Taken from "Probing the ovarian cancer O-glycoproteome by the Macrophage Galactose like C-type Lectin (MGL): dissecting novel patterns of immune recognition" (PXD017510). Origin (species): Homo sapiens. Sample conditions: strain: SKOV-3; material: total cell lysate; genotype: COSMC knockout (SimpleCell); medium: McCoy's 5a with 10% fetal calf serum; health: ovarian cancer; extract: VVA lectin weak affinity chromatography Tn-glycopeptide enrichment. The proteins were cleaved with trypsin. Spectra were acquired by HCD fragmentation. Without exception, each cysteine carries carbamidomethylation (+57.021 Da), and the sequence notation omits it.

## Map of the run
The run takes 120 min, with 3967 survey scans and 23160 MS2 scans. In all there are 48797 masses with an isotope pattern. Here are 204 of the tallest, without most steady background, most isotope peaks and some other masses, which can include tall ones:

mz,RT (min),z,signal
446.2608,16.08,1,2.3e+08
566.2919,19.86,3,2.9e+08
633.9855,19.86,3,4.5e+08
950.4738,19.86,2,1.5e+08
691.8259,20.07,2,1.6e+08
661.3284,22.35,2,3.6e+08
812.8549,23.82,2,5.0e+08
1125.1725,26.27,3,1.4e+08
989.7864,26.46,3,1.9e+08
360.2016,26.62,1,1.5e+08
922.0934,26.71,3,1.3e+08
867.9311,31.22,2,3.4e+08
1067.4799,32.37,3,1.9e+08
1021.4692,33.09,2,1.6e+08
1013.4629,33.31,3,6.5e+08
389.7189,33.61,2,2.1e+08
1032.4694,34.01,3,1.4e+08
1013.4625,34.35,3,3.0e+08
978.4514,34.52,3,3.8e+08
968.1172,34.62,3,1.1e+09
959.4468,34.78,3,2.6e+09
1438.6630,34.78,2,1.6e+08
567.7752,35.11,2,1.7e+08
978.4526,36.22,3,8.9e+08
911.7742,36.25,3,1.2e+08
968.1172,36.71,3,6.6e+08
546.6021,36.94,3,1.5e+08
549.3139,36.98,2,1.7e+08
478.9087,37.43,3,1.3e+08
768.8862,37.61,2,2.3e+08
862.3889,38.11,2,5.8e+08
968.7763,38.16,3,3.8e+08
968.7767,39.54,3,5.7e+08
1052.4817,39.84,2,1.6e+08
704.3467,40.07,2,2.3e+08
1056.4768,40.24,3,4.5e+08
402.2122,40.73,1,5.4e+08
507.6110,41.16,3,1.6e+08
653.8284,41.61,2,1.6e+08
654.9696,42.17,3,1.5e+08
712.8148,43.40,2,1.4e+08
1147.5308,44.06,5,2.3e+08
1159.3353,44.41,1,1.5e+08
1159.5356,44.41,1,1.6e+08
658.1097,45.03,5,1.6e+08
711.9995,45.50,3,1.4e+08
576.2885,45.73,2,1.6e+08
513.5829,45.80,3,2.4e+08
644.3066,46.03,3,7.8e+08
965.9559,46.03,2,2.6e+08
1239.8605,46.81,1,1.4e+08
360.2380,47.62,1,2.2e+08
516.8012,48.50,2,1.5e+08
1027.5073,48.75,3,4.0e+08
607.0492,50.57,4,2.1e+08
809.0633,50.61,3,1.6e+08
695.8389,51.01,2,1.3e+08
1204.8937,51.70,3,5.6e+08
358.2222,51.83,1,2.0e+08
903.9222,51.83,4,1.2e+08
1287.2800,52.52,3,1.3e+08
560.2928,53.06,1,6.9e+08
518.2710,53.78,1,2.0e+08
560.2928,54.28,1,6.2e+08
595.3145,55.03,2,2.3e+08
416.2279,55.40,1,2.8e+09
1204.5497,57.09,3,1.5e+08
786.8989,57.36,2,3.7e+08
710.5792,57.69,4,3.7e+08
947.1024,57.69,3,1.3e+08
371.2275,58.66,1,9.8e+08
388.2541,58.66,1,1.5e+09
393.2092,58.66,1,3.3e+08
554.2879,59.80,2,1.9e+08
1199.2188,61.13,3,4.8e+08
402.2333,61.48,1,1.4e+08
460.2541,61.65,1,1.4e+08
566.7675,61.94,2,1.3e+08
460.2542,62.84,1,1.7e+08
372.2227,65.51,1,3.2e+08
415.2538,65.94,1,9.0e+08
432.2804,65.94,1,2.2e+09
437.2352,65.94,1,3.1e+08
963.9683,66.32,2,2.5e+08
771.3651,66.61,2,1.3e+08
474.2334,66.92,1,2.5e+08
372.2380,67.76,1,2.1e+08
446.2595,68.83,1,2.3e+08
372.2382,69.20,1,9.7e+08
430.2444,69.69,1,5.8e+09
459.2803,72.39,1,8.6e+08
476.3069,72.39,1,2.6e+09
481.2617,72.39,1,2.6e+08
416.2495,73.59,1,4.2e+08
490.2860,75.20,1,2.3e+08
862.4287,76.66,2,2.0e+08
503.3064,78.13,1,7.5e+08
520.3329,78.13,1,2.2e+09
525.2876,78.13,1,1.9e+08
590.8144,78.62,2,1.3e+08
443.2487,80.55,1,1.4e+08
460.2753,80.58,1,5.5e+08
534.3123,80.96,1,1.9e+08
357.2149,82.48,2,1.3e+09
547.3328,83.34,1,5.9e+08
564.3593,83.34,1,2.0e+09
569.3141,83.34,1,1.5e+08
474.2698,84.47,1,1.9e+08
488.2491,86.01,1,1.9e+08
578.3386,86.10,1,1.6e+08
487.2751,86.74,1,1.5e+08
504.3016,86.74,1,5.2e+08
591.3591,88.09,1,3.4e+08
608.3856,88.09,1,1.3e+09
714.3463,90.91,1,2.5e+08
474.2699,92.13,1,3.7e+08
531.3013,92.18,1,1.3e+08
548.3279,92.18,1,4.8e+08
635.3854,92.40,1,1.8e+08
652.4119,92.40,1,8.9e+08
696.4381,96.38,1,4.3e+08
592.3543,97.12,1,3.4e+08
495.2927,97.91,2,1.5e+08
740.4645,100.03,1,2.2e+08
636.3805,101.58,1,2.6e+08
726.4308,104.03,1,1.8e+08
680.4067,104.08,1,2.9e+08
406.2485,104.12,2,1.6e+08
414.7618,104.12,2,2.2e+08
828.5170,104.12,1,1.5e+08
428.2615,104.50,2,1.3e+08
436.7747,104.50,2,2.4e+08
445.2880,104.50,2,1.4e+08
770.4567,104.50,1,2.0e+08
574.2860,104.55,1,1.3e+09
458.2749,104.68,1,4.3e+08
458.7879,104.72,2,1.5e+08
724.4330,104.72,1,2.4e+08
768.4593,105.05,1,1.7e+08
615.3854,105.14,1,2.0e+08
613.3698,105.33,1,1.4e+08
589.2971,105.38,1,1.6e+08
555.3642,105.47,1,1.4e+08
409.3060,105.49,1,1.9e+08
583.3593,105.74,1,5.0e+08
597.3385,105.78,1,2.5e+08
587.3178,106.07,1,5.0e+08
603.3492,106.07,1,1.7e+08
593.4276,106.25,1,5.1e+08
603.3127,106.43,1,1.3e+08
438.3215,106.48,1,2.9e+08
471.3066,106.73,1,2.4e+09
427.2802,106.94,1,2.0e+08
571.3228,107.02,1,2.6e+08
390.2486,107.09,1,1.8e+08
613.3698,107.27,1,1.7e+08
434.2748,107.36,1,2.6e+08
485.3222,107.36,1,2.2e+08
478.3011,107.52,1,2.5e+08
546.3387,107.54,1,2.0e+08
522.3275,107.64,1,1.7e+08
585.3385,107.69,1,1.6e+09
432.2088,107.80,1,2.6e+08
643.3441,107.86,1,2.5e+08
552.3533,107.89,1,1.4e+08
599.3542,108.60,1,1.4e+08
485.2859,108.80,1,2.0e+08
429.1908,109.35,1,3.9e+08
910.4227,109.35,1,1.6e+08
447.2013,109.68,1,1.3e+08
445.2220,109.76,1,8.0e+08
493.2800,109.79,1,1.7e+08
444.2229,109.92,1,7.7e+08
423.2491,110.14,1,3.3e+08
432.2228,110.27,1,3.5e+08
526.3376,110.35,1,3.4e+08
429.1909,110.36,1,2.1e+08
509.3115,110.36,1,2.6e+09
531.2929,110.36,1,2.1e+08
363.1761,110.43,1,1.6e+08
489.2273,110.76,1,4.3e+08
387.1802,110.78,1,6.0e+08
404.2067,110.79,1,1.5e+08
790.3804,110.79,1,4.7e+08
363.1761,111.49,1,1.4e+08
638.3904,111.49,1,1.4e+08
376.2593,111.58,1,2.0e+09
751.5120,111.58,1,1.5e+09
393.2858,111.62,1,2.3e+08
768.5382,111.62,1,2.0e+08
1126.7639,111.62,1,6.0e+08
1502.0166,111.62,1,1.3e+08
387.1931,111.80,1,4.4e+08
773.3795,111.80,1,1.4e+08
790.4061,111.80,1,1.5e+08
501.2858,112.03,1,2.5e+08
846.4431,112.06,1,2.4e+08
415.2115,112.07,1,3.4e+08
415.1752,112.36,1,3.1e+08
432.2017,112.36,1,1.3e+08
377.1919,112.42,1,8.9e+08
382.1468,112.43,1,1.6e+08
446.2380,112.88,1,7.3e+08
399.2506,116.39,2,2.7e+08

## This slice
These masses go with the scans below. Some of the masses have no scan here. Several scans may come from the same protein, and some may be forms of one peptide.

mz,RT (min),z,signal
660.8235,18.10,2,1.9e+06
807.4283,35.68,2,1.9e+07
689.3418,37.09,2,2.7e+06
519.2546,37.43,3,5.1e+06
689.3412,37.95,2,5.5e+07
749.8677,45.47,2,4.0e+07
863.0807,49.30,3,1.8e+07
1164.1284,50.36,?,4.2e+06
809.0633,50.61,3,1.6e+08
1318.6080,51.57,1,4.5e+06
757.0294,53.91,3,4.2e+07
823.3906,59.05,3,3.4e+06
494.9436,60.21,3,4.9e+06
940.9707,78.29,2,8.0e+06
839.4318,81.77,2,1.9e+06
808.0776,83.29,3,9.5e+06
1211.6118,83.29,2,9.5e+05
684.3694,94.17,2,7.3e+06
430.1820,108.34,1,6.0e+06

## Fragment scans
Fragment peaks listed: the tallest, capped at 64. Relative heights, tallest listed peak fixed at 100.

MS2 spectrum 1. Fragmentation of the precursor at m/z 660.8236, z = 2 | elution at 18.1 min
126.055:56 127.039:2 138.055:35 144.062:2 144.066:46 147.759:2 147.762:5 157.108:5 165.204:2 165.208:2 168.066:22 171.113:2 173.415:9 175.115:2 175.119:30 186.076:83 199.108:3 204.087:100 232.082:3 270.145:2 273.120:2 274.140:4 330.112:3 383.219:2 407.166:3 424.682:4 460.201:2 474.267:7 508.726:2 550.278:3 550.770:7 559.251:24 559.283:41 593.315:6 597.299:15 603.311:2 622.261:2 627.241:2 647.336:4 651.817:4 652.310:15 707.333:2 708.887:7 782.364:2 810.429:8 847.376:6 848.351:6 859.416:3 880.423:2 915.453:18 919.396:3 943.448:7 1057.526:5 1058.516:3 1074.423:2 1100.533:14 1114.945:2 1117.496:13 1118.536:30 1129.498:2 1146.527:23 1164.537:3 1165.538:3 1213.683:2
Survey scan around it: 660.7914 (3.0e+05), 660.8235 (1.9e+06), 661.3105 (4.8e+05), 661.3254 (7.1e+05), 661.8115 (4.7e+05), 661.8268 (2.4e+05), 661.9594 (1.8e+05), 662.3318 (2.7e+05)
Proposed sequence: RQT[HexNAc]EEAIDR
How sure: 35%
Fragment annotation: 175.12 is y1, 474.27 is y4, 603.31 is y5, 1164.54 is y8, 847.38 is b5, 1146.53 is b8, 157.11 is y1-H2O, 273.12 is y2-NH3, 1129.50 is b8-NH3, 1118.54 is a8, 651.82 is precursor-H2O++, 652.31 is precursor-NH3++, 1165.54 is y8 isotope

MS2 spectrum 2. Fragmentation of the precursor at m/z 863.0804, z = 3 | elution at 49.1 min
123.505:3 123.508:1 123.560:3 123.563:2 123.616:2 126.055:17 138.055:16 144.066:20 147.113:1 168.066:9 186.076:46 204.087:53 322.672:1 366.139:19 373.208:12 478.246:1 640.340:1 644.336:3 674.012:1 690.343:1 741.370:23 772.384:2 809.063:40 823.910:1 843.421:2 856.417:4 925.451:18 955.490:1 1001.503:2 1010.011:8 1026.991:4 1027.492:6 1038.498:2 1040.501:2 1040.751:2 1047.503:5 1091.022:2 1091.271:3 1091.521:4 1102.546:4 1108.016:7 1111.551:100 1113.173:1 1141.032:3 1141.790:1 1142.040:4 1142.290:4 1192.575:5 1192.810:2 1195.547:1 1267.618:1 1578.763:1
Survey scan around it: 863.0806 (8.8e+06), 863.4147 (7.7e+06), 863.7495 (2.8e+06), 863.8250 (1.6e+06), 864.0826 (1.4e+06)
Proposed sequence: unknown

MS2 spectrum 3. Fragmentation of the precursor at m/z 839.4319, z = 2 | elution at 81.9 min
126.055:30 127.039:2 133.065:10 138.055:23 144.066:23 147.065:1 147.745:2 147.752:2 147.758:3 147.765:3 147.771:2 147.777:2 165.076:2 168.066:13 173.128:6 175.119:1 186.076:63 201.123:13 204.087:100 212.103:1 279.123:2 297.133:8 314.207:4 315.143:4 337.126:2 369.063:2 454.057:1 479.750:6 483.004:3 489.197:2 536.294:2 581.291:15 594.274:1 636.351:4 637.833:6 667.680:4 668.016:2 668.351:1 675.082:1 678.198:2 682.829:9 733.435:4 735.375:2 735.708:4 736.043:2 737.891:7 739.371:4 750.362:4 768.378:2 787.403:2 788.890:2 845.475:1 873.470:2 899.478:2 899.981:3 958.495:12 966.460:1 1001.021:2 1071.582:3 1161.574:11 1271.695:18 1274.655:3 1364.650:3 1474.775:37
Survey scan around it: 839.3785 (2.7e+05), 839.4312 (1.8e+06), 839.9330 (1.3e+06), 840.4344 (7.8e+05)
Proposed sequence: SILPNS[HexNAc]LGVS[HexNAc]ER
How sure: 20%
Alternatives: SILPN[HexNAc]SLGVS[HexNAc]ER - 15%
Positional isomers that this scan does not fully resolve.
Fragment annotation for the leading candidate: 175.12 is y1, 594.27 is y3, 750.36 is y5, 1364.65 is y9, 682.83 is y9++, 739.37 is y10++, 201.12 is b2, 314.21 is b3, 787.40 is y11-NH3++, 173.13 is a2

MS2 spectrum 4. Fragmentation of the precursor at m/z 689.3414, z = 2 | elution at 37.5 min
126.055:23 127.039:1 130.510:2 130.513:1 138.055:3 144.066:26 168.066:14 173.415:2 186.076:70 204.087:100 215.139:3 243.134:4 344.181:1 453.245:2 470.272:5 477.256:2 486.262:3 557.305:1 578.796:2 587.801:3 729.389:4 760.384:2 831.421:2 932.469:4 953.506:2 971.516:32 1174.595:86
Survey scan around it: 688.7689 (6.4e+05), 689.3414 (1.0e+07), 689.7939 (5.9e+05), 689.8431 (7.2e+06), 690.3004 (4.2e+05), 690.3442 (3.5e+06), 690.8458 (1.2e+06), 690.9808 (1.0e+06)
Proposed sequence: LET[HexNAc]AS[HexNAc]PPTR
How sure: 35%
Fragment annotation: 470.27 is y4, 760.38 is y5, 831.42 is y6, 243.13 is b2, 453.25 is y4-NH3, 215.14 is a2

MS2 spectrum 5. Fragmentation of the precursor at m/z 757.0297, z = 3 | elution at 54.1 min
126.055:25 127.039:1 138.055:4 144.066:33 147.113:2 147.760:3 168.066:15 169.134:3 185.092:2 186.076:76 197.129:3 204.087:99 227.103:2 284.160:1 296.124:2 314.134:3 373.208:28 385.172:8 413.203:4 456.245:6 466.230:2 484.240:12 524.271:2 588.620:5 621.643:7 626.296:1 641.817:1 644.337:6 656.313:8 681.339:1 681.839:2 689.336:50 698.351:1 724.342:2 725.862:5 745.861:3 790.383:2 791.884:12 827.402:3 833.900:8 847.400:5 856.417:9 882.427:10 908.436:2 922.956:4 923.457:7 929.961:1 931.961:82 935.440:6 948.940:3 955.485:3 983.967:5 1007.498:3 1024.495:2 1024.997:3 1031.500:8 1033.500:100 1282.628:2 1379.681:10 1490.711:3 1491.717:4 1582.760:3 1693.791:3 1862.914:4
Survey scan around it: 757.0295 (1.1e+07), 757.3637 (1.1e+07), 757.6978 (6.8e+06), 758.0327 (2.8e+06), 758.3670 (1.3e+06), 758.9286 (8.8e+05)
Proposed sequence: no confident match

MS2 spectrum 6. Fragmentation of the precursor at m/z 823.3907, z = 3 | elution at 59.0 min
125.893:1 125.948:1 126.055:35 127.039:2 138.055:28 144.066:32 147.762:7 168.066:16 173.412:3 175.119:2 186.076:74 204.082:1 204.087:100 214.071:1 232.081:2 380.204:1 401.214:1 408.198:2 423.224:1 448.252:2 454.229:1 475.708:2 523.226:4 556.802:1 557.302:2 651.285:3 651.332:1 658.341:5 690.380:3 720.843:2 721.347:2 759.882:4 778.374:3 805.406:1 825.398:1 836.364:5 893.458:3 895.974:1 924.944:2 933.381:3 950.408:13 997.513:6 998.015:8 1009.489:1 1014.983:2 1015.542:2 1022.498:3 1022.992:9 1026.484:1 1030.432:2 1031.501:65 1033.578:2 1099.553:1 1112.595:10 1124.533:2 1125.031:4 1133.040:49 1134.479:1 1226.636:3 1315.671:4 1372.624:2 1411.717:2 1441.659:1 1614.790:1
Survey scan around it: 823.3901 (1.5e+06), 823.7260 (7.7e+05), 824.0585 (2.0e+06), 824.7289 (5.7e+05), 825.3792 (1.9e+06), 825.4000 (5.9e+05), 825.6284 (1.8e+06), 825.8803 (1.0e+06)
Proposed sequence: VNGHDQGQNPPLDLETTAR and O-linked sugar of composition HexNAc2 (+406.159 Da), position not fixed by the fragments
How sure: 90%
Fragment annotation: 175.12 is y1, 448.25 is y4, 690.38 is y6, 805.41 is y7, 1015.54 is y9, 1112.60 is y10, 556.80 is y10++, 1226.64 is y11, 1411.72 is y13, 924.94 is y17++, 408.20 is b4, 523.23 is b5, 651.29 is b6, 836.36 is b8, 950.41 is b9, 475.71 is b9++, 1372.62 is b13, 933.38 is b9-NH3, 1030.43 is b10-NH3, 380.20 is a4, 138.06 is HexNAc fragment oxonium, 144.07 is HexNAc fragment oxonium, 168.07 is HexNAc-2H2O oxonium, 186.08 is HexNAc-H2O oxonium, 204.09 is HexNAc oxonium, 1031.50 is Y0++, 1133.04 is Y1++, 423.22 is PPLD internal, 557.30 is y10++ isotope

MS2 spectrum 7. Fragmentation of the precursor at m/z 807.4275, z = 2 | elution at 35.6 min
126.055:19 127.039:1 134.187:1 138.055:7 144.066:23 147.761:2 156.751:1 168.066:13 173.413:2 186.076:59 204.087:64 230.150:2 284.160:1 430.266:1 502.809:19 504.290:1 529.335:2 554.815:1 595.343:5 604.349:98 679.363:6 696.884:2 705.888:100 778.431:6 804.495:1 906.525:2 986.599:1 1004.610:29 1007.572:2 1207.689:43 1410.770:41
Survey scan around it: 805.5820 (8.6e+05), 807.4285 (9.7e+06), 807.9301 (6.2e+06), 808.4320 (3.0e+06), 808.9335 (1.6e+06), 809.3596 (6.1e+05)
Proposed sequence: unidentified

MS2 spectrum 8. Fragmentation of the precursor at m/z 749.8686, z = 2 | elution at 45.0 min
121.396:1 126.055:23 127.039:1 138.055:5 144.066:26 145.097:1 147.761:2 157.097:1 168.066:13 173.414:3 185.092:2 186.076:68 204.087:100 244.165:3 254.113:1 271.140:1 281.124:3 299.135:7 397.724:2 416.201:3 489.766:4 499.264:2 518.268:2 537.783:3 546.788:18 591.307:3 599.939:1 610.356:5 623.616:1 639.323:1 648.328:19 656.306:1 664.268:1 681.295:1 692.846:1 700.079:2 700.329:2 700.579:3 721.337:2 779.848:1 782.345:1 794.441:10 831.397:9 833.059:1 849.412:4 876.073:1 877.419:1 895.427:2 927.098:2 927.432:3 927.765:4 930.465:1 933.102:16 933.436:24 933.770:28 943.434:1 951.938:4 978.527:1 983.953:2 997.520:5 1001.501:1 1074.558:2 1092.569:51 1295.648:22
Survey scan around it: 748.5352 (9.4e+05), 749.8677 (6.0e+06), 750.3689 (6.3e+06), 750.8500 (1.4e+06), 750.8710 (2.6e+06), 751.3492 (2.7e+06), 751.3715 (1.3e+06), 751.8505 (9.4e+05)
Proposed sequence: GGPSPSPPTAPK + O-linked sugar of composition HexNAc2 (+406.159 Da) (site open)
How sure: 90%
Fragment annotation: 244.17 is y2, 610.36 is y6, 794.44 is y8, 397.72 is y8++, 978.53 is y10, 489.77 is y10++, 299.14 is b4, 849.41 is b10, 281.12 is b4-H2O, 831.40 is b10-H2O, 271.14 is a4, 138.06 is HexNAc fragment oxonium, 144.07 is HexNAc fragment oxonium, 168.07 is HexNAc-2H2O oxonium, 186.08 is HexNAc-H2O oxonium, 204.09 is HexNAc oxonium, 546.79 is Y0++, 648.33 is Y1++, 1092.57 is Y0, 1295.65 is Y1, 157.10 is PS-CO internal, 185.09 is PS internal

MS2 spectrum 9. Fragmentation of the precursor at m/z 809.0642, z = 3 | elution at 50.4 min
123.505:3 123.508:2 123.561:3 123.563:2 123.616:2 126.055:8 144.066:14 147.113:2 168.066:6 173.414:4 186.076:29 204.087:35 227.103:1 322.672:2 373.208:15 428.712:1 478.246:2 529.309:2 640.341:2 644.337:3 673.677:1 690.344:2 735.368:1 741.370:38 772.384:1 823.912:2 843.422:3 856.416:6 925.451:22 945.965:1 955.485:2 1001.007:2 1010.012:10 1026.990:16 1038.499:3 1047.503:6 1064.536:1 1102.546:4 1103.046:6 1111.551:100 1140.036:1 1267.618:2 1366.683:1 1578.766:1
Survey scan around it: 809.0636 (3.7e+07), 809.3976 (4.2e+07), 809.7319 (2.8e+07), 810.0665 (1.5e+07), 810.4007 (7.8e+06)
Proposed sequence: RVPS[HexNAc]EAPPT[HexNAc]EVPDRDPEK
How sure: 35%
Fragment annotation: 147.11 is y1, 373.21 is y3, 644.34 is y5, 322.67 is y5++, 856.42 is y7, 428.71 is y7++, 955.49 is y8, 478.25 is y8++, 772.38 is b5, 843.42 is b6, 1026.99 is b15++, 1140.04 is b17++

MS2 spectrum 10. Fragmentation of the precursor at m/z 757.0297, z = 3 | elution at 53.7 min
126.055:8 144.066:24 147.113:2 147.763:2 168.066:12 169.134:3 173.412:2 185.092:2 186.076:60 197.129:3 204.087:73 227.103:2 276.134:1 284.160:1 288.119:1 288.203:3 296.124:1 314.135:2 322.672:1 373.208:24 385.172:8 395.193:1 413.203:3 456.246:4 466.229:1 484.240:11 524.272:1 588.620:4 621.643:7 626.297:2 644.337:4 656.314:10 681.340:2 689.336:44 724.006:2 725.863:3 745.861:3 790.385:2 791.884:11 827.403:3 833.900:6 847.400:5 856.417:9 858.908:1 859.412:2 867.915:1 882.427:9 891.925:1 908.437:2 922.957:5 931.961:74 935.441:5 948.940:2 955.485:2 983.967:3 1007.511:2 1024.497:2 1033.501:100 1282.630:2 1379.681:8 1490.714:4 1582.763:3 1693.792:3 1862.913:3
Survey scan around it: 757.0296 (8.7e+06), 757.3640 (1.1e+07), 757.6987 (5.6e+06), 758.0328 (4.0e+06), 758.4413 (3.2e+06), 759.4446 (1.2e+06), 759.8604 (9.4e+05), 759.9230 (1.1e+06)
Proposed sequence: unassigned

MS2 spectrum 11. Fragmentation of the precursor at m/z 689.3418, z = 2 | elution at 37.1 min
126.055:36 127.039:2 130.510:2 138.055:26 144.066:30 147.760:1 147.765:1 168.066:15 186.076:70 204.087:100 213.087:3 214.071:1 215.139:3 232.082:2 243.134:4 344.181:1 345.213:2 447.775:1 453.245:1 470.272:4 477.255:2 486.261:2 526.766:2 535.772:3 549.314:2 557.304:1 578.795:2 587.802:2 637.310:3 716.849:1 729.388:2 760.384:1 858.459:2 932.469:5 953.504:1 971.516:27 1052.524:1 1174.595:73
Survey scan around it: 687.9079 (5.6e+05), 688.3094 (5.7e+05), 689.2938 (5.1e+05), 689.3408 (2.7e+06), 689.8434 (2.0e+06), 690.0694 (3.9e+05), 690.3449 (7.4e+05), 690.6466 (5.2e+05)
Proposed sequence: LETASPPTR plus O-linked sugar of composition HexNAc2 (+406.159 Da), site not determined
How sure: 90%
Fragment annotation: 470.27 is y4, 557.30 is y5, 729.39 is y7, 243.13 is b2, 344.18 is b3, 453.25 is y4-NH3, 215.14 is a2, 138.06 is HexNAc fragment oxonium, 144.07 is HexNAc fragment oxonium, 168.07 is HexNAc-2H2O oxonium, 186.08 is HexNAc-H2O oxonium, 204.09 is HexNAc oxonium, 486.26 is Y0++, 587.80 is Y1++, 971.52 is Y0, 1174.60 is Y1

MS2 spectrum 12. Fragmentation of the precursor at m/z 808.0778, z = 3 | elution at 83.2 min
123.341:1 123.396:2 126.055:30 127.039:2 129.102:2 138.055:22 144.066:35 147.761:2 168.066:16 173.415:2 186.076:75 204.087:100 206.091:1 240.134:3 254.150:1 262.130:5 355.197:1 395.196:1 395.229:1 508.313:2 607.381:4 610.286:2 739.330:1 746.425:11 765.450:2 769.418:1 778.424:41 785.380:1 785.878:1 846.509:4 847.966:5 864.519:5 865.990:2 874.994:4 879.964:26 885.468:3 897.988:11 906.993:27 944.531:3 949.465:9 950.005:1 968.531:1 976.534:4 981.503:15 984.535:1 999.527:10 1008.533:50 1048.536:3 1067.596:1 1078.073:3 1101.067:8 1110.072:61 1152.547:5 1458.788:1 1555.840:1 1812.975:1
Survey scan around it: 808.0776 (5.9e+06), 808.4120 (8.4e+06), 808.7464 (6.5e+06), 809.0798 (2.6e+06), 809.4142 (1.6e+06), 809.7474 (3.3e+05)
Proposed sequence: EKPPSLIVPLESQM[Oxidation]TK with O-linked sugar of composition HexNAc3 (+609.238 Da); the site is not settled
How sure: 90%
Fragment annotation: 395.20 is y3, 262.13 is y4++, 610.29 is y5, 739.33 is y6, 949.47 is y8, 1048.54 is y9, 1458.79 is y13, 1555.84 is y14, 778.42 is y14++, 355.20 is b3, 765.45 is b7, 864.52 is b8, 129.10 is y1-H2O, 885.47 is y8-CH4SO, 984.54 is y9-CH4SO, 746.43 is y14-CH4SO++, 769.42 is y14-H2O++, 240.13 is b2-H2O, 846.51 is b8-H2O, 138.06 is HexNAc fragment oxonium, 144.07 is HexNAc fragment oxonium, 168.07 is HexNAc-2H2O oxonium, 186.08 is HexNAc-H2O oxonium, 204.09 is HexNAc oxonium, 906.99 is Y0++, 1008.53 is Y1++, 1812.98 is Y0, 395.23 is PPSL internal, 508.31 is PPSLI internal, 607.38 is PPSLIV internal

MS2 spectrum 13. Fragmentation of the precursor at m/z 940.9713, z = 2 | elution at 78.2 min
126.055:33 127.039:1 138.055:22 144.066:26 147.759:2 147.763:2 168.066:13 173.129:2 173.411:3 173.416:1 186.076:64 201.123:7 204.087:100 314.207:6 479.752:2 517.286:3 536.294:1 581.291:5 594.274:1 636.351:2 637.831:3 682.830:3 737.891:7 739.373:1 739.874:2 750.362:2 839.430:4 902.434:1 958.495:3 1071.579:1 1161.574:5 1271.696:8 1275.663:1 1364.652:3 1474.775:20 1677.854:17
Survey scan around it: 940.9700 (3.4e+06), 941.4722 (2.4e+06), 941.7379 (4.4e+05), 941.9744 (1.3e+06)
Proposed sequence: not identified

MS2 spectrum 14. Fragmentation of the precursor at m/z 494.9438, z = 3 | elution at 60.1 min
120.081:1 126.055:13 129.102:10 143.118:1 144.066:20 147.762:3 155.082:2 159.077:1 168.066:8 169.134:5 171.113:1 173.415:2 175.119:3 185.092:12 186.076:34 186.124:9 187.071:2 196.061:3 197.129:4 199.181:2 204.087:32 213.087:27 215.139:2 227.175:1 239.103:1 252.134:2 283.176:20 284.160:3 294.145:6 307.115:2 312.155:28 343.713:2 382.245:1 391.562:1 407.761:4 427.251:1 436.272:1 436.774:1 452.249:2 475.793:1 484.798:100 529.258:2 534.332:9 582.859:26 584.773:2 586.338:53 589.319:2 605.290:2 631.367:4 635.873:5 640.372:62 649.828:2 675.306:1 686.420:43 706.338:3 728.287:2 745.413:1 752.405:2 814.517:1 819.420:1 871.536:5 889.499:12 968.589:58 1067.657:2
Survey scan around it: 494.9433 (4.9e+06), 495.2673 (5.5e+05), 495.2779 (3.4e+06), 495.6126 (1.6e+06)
Proposed sequence: unknown

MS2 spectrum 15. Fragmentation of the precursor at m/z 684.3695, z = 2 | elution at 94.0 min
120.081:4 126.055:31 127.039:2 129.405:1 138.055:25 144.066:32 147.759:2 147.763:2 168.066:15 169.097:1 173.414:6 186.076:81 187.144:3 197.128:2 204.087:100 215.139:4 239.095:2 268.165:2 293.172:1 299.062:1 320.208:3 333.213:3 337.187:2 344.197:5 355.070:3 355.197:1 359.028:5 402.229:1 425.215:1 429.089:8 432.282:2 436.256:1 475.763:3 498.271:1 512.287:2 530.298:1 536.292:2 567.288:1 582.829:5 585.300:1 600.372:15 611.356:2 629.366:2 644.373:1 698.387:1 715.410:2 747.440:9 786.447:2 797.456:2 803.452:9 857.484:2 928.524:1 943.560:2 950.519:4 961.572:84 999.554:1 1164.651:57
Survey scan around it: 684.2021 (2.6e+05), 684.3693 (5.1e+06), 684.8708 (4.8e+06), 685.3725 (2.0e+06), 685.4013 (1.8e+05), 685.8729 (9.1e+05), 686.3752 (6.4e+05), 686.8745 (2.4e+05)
Proposed sequence: LTFPAVSVK plus O-linked sugar of composition HexNAc2 (+406.159 Da), site not determined
How sure: 90%
Fragment annotation: 333.21 is y3, 432.28 is y4, 600.37 is y6, 747.44 is y7, 215.14 is b2, 530.30 is b5, 629.37 is b6, 197.13 is b2-H2O, 344.20 is b3-H2O, 512.29 is b5-H2O, 611.36 is b6-H2O, 698.39 is b7-H2O, 797.46 is b8-H2O, 187.14 is a2, 138.06 is HexNAc fragment oxonium, 144.07 is HexNAc fragment oxonium, 168.07 is HexNAc-2H2O oxonium, 186.08 is HexNAc-H2O oxonium, 204.09 is HexNAc oxonium, 582.83 is Y1++, 961.57 is Y0, 1164.65 is Y1, 169.10 is PA internal, 268.17 is PAV internal, 355.20 is PAVS internal, 120.08 is imm F

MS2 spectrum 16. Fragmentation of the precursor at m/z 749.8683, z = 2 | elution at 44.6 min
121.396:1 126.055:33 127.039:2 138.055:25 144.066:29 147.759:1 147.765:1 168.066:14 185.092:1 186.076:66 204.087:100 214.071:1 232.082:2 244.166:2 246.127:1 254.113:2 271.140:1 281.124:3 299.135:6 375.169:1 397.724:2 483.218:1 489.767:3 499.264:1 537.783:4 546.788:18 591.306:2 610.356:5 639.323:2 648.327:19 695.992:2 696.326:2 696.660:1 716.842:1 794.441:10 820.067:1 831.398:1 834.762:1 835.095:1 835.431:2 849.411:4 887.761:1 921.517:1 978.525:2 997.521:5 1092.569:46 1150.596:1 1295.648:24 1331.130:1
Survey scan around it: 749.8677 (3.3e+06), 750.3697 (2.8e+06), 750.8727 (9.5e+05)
Proposed sequence: no confident match

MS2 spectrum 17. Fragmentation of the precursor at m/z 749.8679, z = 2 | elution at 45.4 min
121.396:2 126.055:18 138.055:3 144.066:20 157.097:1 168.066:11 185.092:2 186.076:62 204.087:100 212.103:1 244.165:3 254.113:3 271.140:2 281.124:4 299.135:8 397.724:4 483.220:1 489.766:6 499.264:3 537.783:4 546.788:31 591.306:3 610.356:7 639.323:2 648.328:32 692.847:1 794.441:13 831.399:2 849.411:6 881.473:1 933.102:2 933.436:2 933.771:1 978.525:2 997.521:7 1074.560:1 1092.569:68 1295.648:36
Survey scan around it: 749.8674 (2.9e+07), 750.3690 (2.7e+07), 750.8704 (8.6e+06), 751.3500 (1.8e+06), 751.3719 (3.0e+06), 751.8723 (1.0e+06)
Proposed sequence: GGPS[HexNAc]PS[HexNAc]PPTAPK
How sure: 40%
Fragment annotation: 244.17 is y2, 610.36 is y6, 997.52 is y8, 499.26 is y8++, 692.85 is y10++, 212.10 is b3

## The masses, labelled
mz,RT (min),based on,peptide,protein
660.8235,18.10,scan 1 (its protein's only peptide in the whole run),RQT[HexNAc]EEAIDR (only a guess),"DSE, if the peptide is right (rests on one peptide)"
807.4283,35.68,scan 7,unknown,-
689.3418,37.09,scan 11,LETASPPTR with O-linked sugar of composition HexNAc2 (+406.159 Da) (unlocalised),DAG1
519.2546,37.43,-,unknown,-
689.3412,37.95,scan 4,LET[HexNAc]AS[HexNAc]PPTR (only a guess),"DAG1, if the peptide is right"
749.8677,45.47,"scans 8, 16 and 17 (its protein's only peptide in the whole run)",GGPSPSPPTAPK + O-linked sugar of composition HexNAc2 (+406.159 Da) (site open),PLXNB1 (rests on one peptide)
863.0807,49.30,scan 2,unknown,-
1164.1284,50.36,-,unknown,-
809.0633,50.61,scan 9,RVPS[HexNAc]EAPPT[HexNAc]EVPDRDPEK (only a guess),"DAG1, if the peptide is right"
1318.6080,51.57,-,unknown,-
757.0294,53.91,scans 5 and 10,unknown,-
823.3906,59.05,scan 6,VNGHDQGQNPPLDLETTAR with O-linked sugar of composition HexNAc2 (+406.159 Da); the site is not settled,GNPTAB
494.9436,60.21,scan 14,unknown,-
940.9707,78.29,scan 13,unknown,-
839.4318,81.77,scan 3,SILPNS[HexNAc]LGVS[HexNAc]ER (only a guess),"GNPTAB, if the peptide is right"
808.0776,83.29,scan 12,"EKPPSLIVPLESQM[Oxidation]TK and O-linked sugar of composition HexNAc3 (+609.238 Da), position not fixed by the fragments",GNPTAB
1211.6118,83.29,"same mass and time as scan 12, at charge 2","EKPPSLIVPLESQM[Oxidation]TK and O-linked sugar of composition HexNAc3 (+609.238 Da), position not fixed by the fragments",GNPTAB
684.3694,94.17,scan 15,"LTFPAVSVK, carrying O-linked sugar of composition HexNAc2 (+406.159 Da) at an undetermined site",GNPTAB
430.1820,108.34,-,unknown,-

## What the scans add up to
- Scans 6, 12 and 15: 3 peptides of N-acetylglucosamine-1-phosphotransferase subunits alpha/beta (GNPTAB, Q3T906). These scans cover residues 788-815 and 833-848 of its 1256 residues. Scan 3 may belong here too.